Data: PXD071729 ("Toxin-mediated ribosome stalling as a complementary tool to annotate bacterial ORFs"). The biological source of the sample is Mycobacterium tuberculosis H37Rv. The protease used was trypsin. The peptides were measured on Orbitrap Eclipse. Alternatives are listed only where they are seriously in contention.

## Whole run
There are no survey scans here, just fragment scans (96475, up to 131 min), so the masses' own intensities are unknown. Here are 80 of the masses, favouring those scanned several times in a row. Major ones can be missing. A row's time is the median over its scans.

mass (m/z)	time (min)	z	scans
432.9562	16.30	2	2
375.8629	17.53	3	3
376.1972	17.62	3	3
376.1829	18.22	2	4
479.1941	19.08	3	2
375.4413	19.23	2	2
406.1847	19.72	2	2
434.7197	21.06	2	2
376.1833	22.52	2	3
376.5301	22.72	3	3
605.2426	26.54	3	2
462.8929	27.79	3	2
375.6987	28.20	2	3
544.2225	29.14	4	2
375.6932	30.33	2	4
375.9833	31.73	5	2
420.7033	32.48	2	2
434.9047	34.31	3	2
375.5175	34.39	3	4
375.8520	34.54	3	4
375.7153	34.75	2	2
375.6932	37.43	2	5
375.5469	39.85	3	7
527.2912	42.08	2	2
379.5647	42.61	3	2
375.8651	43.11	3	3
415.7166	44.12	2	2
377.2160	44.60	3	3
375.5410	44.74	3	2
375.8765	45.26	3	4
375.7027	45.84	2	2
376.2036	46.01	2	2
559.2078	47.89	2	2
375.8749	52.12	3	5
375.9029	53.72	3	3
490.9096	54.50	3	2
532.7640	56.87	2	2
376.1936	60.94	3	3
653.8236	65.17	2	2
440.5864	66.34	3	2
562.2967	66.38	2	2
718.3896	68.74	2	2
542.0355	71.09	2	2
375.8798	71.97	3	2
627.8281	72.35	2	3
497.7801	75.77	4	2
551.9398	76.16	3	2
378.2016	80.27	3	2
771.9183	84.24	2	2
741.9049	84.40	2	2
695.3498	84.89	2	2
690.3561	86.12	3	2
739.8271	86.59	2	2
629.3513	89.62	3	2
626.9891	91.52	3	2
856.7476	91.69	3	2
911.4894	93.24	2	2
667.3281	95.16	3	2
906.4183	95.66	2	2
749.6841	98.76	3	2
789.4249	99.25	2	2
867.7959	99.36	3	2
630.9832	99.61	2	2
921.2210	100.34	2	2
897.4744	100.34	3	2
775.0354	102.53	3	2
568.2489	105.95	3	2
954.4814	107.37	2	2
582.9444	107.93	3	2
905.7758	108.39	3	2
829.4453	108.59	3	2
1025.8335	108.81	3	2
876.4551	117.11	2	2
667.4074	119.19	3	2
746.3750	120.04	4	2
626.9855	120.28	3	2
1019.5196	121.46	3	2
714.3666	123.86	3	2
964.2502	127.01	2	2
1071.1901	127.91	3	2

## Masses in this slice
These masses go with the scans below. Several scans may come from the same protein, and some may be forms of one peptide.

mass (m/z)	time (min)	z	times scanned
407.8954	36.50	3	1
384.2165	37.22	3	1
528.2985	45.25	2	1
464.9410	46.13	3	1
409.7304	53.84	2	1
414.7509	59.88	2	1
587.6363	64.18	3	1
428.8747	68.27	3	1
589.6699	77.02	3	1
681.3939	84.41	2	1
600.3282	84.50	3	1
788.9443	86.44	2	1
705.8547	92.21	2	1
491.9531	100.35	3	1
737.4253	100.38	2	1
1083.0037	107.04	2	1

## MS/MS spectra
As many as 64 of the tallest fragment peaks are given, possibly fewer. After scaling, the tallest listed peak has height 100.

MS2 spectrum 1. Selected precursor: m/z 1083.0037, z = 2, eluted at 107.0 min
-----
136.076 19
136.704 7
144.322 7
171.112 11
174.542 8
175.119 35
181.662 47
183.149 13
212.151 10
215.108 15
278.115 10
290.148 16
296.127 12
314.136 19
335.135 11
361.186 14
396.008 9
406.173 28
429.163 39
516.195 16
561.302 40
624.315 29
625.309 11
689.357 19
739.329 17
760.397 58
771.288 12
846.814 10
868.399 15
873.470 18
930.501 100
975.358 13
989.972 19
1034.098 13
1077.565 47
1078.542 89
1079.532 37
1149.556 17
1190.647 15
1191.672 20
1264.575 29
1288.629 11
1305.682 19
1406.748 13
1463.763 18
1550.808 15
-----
Fragment assignments: 175.119 y_1 | 290.148 y_2 | 361.186 y_3 | 561.302 y_5 | 689.357 y_6 | 760.397 y_7 | 873.470 y_8 | 930.501 y_9 | 1077.565 y_10 | 1190.647 y_11 | 1305.682 y_12 | 1406.748 y_13 | 1463.763 y_14 | 1550.808 y_15 | 989.972 y_19^2 | 975.358 b_10 | 1288.629 y_12-17 | 171.112 GL internal | 296.127 DPT-18 internal | 314.136 DPT internal | 429.163 DPTD internal | 516.195 PTDDS internal
Assignment: ADPTDDSGTDLFGLAQSLADR 0.99
From: Conserved protein (Rv1186c, O50442)

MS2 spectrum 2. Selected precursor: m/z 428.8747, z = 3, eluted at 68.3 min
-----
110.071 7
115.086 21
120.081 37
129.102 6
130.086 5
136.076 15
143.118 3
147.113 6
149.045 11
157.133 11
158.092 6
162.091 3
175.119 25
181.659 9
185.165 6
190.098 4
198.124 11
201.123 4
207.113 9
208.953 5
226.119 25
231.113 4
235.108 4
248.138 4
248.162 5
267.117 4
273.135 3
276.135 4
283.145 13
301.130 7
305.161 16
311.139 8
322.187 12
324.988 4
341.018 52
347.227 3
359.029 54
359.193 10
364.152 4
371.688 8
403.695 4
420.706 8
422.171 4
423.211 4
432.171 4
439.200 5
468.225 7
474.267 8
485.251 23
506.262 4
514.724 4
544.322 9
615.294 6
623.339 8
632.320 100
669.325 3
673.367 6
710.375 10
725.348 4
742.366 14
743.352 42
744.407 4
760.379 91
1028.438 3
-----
Fragment assignments: 147.113 y_1 | 359.193 y_3 | 506.262 y_4 | 669.325 y_5 | 403.695 y_6^2 | 129.102 y_1-18 | 130.086 y_1-17 | 157.133 a_2 | 110.071 imm(H) | 120.081 imm(F) | 136.076 imm(Y)
Assignment: ALMYHYFPDK 0.85
From: Probable transcriptional regulatory protein (Probably TetR-family) (Rv3295, P96900)

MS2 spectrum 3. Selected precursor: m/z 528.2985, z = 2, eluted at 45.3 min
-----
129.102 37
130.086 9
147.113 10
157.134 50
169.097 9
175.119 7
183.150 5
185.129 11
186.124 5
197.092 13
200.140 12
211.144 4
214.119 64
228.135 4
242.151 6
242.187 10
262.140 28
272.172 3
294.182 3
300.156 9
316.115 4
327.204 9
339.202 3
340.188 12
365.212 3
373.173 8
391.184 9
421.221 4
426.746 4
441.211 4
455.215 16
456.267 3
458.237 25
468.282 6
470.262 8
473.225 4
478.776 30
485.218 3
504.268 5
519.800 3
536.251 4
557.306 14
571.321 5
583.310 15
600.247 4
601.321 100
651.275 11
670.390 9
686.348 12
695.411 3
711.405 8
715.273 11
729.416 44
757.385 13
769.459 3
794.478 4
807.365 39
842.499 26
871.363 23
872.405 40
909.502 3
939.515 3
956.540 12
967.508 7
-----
Fragment assignments: 175.119 y_1 | 272.172 y_2 | 571.321 y_5 | 670.390 y_6 | 769.459 y_7
Assignment: AGSAVVAVEPR 0.90
From: Conserved protein (Rv1186c, O50442)
Likely interfering peptide: VNIKPLEDK/2 at m/z 528.31, with 147.113 y_1 | 214.119 b_2 | 262.140 y_2 | 327.204 b_3 | 391.184 y_3 | 504.268 y_4 | 601.321 y_5 | 729.416 y_6 | 794.478 b_7 | 842.499 y_7 | 909.502 b_8 | 956.540 y_8

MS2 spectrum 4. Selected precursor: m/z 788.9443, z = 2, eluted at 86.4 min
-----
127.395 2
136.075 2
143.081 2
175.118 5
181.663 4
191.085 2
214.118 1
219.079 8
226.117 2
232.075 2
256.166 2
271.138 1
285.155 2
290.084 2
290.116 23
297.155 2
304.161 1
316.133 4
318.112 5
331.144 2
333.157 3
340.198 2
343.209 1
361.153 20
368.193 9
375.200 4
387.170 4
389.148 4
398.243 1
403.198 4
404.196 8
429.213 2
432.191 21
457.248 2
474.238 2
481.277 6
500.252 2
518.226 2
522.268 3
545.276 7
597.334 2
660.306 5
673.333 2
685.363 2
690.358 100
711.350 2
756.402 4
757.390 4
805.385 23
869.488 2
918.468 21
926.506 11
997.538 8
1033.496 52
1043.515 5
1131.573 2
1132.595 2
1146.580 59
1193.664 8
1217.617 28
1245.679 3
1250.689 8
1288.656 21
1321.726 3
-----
Fragment assignments: 175.118 y_1 | 343.209 y_3 | 457.248 y_4 | 685.363 y_6 | 756.402 y_7 | 869.488 y_8 | 926.506 y_9 | 997.538 y_10 | 1193.664 y_12 | 597.334 y_12^2 | 1250.689 y_13 | 1321.726 y_14 | 143.081 b_2 | 256.166 b_3 | 481.277 b_6
Assignment: AAIAGPVAGLAEVNPAR 0.90
From: Conserved protein (Rv1186c, O50442)
Likely interfering peptide: AAM[+15.9949]AALDIDPAFAER/2 at m/z 789.39, with 290.116 b_3 | 304.161 y_2 | 361.153 b_4 | 375.200 y_3 | 432.191 b_5 | 522.268 y_4 | 545.276 b_6 | 660.306 b_7 | 690.358 y_6 | 805.385 y_7 | 918.468 y_8 | 1033.496 y_9 | 1146.580 y_10 | 1217.617 y_11 | 1288.656 y_12

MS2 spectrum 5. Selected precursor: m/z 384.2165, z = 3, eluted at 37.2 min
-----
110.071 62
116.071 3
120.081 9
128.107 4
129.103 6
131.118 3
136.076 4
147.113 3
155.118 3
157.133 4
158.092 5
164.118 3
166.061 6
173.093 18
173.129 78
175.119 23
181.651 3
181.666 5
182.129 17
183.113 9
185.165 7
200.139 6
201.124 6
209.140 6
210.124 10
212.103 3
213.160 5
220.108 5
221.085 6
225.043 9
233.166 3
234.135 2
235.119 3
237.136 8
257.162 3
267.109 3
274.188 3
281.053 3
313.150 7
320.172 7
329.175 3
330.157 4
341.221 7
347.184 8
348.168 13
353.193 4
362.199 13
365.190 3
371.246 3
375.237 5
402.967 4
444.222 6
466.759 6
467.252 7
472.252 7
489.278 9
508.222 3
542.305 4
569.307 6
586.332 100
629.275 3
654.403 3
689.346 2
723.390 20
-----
Fragment assignments: 175.119 y_1 | 274.188 y_2 | 375.237 y_3 | 489.278 y_4 | 586.332 y_5 | 723.390 y_6 | 362.199 y_6^2 | 201.124 b_2 | 158.092 y_1-17 | 257.162 y_2-17 | 472.252 y_4-17 | 569.307 y_5-17 | 353.193 y_6-18^2 | 466.759 y_8-18^2 | 467.252 y_8-17^2 | 183.113 b_2-18 | 173.129 a_2 | 209.140 VH-28 internal | 212.103 PN internal | 235.119 HP internal | 237.136 VH internal | 313.150 PNT internal | 341.221 LQV internal | 110.071 imm(H)
Assignment: SLQVHPNTVR 0.99
From: Conserved protein (Rv1186c, O50442)

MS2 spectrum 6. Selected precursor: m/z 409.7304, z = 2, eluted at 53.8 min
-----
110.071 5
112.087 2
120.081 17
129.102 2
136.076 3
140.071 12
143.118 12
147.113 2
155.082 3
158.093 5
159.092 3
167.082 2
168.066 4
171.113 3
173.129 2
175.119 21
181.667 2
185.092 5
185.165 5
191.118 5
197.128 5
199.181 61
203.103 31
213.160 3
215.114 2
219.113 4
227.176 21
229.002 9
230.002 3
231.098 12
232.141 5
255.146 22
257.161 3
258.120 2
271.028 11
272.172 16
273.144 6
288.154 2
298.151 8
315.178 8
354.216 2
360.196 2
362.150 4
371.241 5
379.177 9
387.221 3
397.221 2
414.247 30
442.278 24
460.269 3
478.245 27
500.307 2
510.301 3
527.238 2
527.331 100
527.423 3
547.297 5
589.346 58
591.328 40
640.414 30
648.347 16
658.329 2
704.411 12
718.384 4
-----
Fragment assignments: 175.119 y_1 | 460.269 y_3 | 547.297 y_4 | 648.347 y_5 | 171.113 b_2 | 158.093 y_1-17 | 257.161 y_2-17 | 143.118 a_2 | 112.087 imm(R-17) | 159.092 imm(W)
Assignment: AVTSWVR 0.65
From: Conserved protein (Rv1186c, O50442), if the peptide is right
Likely interfering peptide: ILIVM[+15.9949]GR/2 at m/z 409.25, with 227.176 b_2 | 232.141 y_2 | 379.177 y_3 | 478.245 y_4 | 591.328 y_5 | 704.411 y_6

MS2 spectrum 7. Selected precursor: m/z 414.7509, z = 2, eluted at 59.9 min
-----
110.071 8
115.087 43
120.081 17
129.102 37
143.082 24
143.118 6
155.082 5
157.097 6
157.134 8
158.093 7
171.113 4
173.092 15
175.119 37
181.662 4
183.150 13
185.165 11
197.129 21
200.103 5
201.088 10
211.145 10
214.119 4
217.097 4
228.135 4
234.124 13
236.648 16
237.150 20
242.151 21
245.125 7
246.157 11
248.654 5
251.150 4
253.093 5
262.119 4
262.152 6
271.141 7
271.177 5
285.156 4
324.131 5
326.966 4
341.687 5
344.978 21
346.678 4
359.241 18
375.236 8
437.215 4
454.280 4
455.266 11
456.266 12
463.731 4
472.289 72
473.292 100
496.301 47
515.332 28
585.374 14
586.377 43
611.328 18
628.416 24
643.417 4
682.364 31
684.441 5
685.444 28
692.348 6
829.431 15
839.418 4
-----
Fragment assignments: 175.119 y_1 | 359.241 y_3 | 515.332 y_5 | 628.416 y_6 | 201.088 b_2 | 158.093 y_1-17 | 271.177 y_2-17 | 173.092 a_2
Assignment: AELGVALR 0.90
From: Conserved protein (Rv1186c, O50442)
Likely interfering peptide: AAVLPLSR/2 at m/z 413.76, with 143.082 b_2 | 242.151 b_3 | 262.152 y_2 | 375.236 y_3 | 472.289 y_4 | 585.374 y_5 | 684.441 y_6

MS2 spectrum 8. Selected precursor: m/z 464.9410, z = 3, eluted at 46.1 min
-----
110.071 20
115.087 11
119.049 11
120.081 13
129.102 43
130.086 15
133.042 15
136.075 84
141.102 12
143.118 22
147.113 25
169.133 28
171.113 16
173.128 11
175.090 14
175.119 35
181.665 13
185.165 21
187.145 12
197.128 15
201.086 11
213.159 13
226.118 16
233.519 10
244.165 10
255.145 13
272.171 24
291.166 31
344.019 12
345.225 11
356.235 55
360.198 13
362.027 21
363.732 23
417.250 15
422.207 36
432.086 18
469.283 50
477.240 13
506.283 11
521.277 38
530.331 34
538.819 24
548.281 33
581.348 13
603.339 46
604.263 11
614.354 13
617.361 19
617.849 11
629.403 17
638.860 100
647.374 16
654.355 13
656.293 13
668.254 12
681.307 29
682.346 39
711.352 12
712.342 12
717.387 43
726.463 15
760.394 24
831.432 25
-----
Fragment assignments: 175.119 y_1 | 272.171 y_2 | 356.235 y_6^2 | 469.283 y_8^2 | 647.374 y_11^2 | 171.113 b_2 | 682.346 b_6 | 255.145 y_2-17 | 581.348 y_5-17 | 538.819 y_9-17^2 | 603.339 y_10-17^2 | 638.860 y_11-17^2 | 143.118 a_2 | 654.355 a_6
Assignment: VAERPELGLRPR 0.99
From: Conserved protein (Rv1186c, O50442)
Likely interfering peptide: KAYGGAYC[+57.0215]VMGSK/3 at m/z 464.55, with 147.113 y_1 | 291.166 y_3 | 422.207 y_4 | 521.277 y_5 | 548.281 b_6 | 681.307 y_6

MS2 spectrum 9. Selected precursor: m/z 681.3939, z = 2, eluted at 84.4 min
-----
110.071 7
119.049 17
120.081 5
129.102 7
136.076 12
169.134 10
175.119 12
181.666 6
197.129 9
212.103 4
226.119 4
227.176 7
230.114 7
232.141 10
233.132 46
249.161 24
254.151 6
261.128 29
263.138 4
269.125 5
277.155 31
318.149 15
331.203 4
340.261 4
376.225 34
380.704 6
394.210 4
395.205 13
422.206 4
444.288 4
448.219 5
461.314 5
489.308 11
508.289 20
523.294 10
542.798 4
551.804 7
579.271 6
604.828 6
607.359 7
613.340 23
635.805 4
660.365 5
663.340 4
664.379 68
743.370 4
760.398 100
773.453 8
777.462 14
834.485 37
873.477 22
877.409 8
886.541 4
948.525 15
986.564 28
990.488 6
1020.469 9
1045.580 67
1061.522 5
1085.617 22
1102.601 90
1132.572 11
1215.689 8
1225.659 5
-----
Fragment assignments: 175.119 y_1 | 232.141 y_2 | 663.340 y_6 | 760.398 y_7 | 380.704 y_7^2 | 873.477 y_8 | 986.564 y_9 | 277.155 b_2 | 376.225 b_3 | 489.308 b_4 | 743.370 y_7-17 | 249.161 a_2 | 461.314 a_4 | 136.076 imm(Y)
Assignment: IYVLLPQTTTGR 0.99
From: Conserved protein (Rv1186c, O50442)
Likely interfering peptide: M[+15.9949]LGPNGIGVLYGR/2 at m/z 681.86, with 261.128 b_2 | 318.149 b_3 | 395.205 y_3 | 508.289 y_4 | 607.359 y_5 | 664.379 y_6 | 777.462 y_7 | 834.485 y_8 | 948.525 y_9 | 1045.580 y_10 | 1102.601 y_11 | 1215.689 y_12

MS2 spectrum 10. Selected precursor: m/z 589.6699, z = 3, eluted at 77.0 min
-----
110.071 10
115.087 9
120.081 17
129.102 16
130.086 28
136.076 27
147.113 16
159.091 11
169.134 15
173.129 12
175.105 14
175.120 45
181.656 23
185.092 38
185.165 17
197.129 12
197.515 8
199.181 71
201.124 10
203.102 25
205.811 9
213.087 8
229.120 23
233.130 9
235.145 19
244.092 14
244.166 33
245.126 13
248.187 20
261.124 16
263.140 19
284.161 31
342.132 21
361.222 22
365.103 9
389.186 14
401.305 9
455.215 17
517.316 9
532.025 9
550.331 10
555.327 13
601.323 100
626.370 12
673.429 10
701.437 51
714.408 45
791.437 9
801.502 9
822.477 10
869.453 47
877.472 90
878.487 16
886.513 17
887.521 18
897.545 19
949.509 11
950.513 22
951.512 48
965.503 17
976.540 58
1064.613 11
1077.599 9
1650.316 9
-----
Fragment assignments: 175.120 y_1 | 517.316 y_4 | 701.437 y_6 | 897.545 y_8 | 555.327 b_5 | 626.370 b_6 | 869.453 b_8
Assignment: IRDLGAQDPVLAQTLR with an M+1 precursor 0.80
From: Conserved protein (Rv1186c, O50442), if the peptide is right

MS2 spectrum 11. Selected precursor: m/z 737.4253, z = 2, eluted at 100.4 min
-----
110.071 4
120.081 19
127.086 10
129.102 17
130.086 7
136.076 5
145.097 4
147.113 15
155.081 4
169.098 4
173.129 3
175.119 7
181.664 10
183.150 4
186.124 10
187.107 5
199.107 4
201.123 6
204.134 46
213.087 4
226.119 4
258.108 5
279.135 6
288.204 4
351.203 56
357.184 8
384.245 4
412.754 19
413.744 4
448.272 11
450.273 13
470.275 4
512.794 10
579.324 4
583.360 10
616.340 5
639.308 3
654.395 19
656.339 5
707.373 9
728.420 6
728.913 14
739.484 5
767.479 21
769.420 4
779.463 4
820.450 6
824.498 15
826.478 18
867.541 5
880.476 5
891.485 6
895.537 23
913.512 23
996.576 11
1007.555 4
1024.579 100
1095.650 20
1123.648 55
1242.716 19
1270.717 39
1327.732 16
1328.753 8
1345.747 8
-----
Fragment assignments: 147.113 y_1 | 204.134 y_2 | 351.203 y_3 | 450.273 y_4 | 707.373 y_7 | 820.450 y_8 | 357.184 b_3 | 470.275 b_4 | 583.360 b_5 | 654.395 b_6 | 767.479 b_7 | 384.245 b_7^2 | 824.498 b_8 | 412.754 b_8^2 | 895.537 b_9 | 448.272 b_9^2 | 1024.579 b_10 | 512.794 b_10^2 | 1123.648 b_11 | 1270.717 b_12 | 1327.732 b_13 | 129.102 y_1-18 | 130.086 y_1-17 | 186.124 y_2-18 | 187.107 y_2-17 | 1007.555 b_10-17 | 739.484 a_7 | 867.541 a_9 | 1095.650 a_11 | 1242.716 a_12 | 728.420 precursor-18^2 | 728.913 precursor-17^2 | 258.108 GAE internal | 120.081 imm(F)
Assignment: RAELLALGAEVFGK 0.99
From: Probable transcriptional regulatory protein (Probably TetR-family) (Rv3295, P96900)

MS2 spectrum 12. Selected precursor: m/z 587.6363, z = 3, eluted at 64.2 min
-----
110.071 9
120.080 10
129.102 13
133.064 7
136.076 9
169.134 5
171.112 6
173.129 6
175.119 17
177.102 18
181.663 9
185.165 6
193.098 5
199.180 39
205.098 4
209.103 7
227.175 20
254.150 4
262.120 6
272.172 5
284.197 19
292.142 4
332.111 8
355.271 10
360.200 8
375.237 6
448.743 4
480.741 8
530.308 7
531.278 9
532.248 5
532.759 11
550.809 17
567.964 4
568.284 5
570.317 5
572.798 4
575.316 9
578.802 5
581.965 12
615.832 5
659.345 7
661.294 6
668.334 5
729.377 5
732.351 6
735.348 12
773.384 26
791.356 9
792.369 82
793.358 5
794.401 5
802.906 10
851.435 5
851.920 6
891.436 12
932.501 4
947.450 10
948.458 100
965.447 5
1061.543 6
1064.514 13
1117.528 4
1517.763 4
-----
Fragment assignments: 175.119 y_1 | 732.351 y_6 | 550.809 y_9^2 | 802.906 y_13^2 | 532.248 b_4 | 661.294 b_5 | 572.798 b_9^2 | 729.377 b_12^2 | 794.401 y_13-17^2 | 581.965 precursor-17^3 | 136.076 imm(Y)
Assignment: RPYDEVRIDEIAER 0.90
From: Probable transcriptional regulatory protein (Probably TetR-family) (Rv3295, P96900)
Likely interfering peptide: LLGVGC[+57.0215]AETVR/2 at m/z 587.82, with 227.175 b_2 | 284.197 b_3 | 375.237 y_3 | 575.316 y_5 | 735.348 y_6 | 792.369 y_7 | 891.436 y_8 | 948.458 y_9 | 1061.543 y_10

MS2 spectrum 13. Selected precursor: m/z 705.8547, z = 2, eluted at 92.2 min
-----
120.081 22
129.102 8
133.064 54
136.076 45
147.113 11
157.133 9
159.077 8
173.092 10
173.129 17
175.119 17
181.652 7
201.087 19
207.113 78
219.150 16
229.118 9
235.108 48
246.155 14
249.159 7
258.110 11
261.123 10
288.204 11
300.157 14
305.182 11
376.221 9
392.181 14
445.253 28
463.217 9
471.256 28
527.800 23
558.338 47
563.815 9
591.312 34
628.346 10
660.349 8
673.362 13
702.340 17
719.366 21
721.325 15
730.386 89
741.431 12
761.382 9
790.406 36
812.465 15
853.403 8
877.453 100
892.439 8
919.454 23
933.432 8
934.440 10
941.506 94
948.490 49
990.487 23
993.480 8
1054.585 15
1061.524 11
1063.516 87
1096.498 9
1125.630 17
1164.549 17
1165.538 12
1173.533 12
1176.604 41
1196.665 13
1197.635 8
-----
Fragment assignments: 175.119 y_1 | 246.155 y_2 | 445.253 y_5 | 558.338 y_6 | 673.362 y_7 | 730.386 y_8 | 877.453 y_9 | 948.490 y_10 | 1063.516 y_11 | 1176.604 y_12 | 235.108 b_2 | 463.217 b_4 | 1165.538 b_12 | 207.113 a_2 | 229.118 LD internal | 300.157 LDA internal | 392.181 YLD internal | 120.081 imm(F) | 136.076 imm(Y)
Assignment: AYLDAFGDIGAAAR 0.99
From: Conserved protein (Rv1186c, O50442)
Likely interfering peptide: TRLEQLAELAAEAQGSAASAK/3 at m/z 705.71, with 147.113 y_1 | 305.182 y_3 | 376.221 y_4 | 591.312 y_7 | 719.366 y_8 | 741.431 b_6 | 790.406 y_9 | 812.465 b_7 | 919.454 y_10 | 941.506 b_8 | 990.487 y_11 | 1054.585 b_9 | 1061.524 y_12 | 1125.630 b_10 | 1196.665 b_11

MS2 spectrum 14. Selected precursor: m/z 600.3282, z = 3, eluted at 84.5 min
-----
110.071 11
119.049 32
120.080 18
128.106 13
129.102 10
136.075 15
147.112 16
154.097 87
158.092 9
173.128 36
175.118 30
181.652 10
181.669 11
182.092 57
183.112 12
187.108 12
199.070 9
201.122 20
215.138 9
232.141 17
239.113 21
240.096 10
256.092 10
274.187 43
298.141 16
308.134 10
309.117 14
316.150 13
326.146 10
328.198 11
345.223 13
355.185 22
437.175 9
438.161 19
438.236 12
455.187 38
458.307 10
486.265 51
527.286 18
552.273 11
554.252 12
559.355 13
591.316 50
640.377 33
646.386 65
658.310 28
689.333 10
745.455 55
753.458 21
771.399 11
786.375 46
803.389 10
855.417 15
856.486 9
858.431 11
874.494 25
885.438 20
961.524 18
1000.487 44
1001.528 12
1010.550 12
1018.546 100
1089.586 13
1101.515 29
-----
Fragment assignments: 175.118 y_1 | 274.187 y_2 | 486.265 y_4 | 658.310 y_6 | 771.399 y_7 | 858.431 y_8 | 527.286 b_4 | 640.377 b_5 | 753.458 b_6 | 158.092 y_1-17 | 1010.550 b_9-18
Assignment: RIEQLLSTSLGDPDVR 0.99
From: Conserved protein (Rv1186c, O50442)

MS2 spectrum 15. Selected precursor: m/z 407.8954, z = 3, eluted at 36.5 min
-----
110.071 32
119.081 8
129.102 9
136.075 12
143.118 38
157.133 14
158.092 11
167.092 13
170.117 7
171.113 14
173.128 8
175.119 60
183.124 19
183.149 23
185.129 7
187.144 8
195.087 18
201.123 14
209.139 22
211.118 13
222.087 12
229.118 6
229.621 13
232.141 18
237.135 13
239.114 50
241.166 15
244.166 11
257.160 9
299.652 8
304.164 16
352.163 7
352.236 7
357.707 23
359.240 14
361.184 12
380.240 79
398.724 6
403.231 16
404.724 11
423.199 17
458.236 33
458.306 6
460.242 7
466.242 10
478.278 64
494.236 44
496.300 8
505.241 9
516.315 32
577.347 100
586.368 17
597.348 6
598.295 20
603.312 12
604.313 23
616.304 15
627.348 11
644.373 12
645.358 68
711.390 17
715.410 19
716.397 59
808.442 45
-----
Fragment assignments: 175.119 y_1 | 359.240 y_3 | 496.300 y_4 | 597.348 y_5 | 711.390 y_6 | 808.442 y_7 | 404.724 y_7^2 | 185.129 b_2 | 158.092 y_1-17 | 460.242 y_8-17^2 | 157.133 a_2 | 110.071 imm(H)
Assignment: LATQPNTHALR 0.99
From: Conserved protein (Rv1186c, O50442)
Likely interfering peptide: HVDAAIGTPEGR/3 at m/z 408.21, with 232.141 y_2 | 237.135 b_2 | 352.163 b_3 | 361.184 y_3 | 423.199 b_4 | 458.236 y_4 | 494.236 b_5 | 616.304 y_6

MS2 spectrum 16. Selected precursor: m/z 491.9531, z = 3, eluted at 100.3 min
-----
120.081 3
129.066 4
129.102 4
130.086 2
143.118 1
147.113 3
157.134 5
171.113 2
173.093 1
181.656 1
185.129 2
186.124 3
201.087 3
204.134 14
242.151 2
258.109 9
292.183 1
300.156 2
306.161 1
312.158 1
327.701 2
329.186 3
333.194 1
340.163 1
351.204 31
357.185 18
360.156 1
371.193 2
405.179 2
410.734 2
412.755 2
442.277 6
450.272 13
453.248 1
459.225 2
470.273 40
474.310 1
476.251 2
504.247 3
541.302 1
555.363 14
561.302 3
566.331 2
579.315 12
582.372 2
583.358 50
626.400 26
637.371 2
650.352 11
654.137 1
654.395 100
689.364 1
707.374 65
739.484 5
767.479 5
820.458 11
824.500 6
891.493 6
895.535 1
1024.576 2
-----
The same neutral mass as scan 11, in a different charge state and at about the same time. The peaks in common include scan 11's b_9, b_10, y_1, y_2, y_3, y_4, y_7 and y_8.
Fragment assignments: 147.113 y_1 | 204.134 y_2 | 351.204 y_3 | 450.272 y_4 | 579.315 y_5 | 650.352 y_6 | 707.374 y_7 | 820.458 y_8 | 410.734 y_8^2 | 891.493 y_9 | 357.185 b_3 | 470.273 b_4 | 583.358 b_5 | 292.183 b_5^2 | 654.395 b_6 | 327.701 b_6^2 | 767.479 b_7 | 824.500 b_8 | 412.755 b_8^2 | 895.535 b_9 | 1024.576 b_10 | 129.102 y_1-18 | 130.086 y_1-17 | 186.124 y_2-18 | 333.194 y_3-18 | 561.302 y_5-18 | 689.364 y_7-18 | 340.163 b_3-17 | 453.248 b_4-17 | 566.331 b_5-17 | 637.371 b_6-17 | 442.277 a_4 | 555.363 a_5 | 626.400 a_6 | 739.484 a_7 | 129.066 GA internal | 143.118 LG-28 internal | 157.134 LA-28 internal | 171.113 LG internal | 173.093 AE-28 internal | 185.129 LA internal | 201.087 AE internal | 242.151 ALG internal | 258.109 GAE internal | 300.156 AEV internal | 371.193 LGAE internal | 120.081 imm(F)
Assignment: RAELLALGAEVFGK 0.99
From: Probable transcriptional regulatory protein (Probably TetR-family) (Rv3295, P96900)

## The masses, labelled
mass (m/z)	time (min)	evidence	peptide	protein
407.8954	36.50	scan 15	LATQPNTHALR	Conserved protein (O50442)
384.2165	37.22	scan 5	SLQVHPNTVR	Conserved protein (O50442)
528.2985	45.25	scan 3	AGSAVVAVEPR	Conserved protein (O50442)
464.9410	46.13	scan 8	VAERPELGLRPR	Conserved protein (O50442)
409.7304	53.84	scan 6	AVTSWVR (uncertain)	Conserved protein (O50442), if the peptide is right
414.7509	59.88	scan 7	AELGVALR	Conserved protein (O50442)
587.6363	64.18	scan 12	RPYDEVRIDEIAER	Probable transcriptional regulatory protein (Probably TetR-family) (P96900)
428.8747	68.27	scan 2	ALMYHYFPDK	Probable transcriptional regulatory protein (Probably TetR-family) (P96900)
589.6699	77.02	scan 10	IRDLGAQDPVLAQTLR with an M+1 precursor (uncertain)	Conserved protein (O50442), if the peptide is right
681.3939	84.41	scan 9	IYVLLPQTTTGR	Conserved protein (O50442)
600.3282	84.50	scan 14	RIEQLLSTSLGDPDVR	Conserved protein (O50442)
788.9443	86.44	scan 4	AAIAGPVAGLAEVNPAR	Conserved protein (O50442)
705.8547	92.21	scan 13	AYLDAFGDIGAAAR	Conserved protein (O50442)
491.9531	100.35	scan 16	RAELLALGAEVFGK	Probable transcriptional regulatory protein (Probably TetR-family) (P96900)
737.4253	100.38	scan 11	RAELLALGAEVFGK	Probable transcriptional regulatory protein (Probably TetR-family) (P96900)
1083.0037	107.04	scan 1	ADPTDDSGTDLFGLAQSLADR	Conserved protein (O50442)

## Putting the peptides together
- Scans 1, 3, 4, 5, 7, 8, 9, 13, 14 and 15: 10 peptides of Conserved protein (Rv1186c, O50442). These scans cover residues 100-110, 131-151, 214-225, 278-288, 366-377, 392-416, 481-504 and 509-524 of its 538 residues. Scans 6 and 10 may belong here too.
- Scans 2, 11, 12 and 16: 3 peptides of Probable transcriptional regulatory protein (Probably TetR-family) (Rv3295, P96900). These scans cover residues 14-41 and 47-56 of its 221 residues.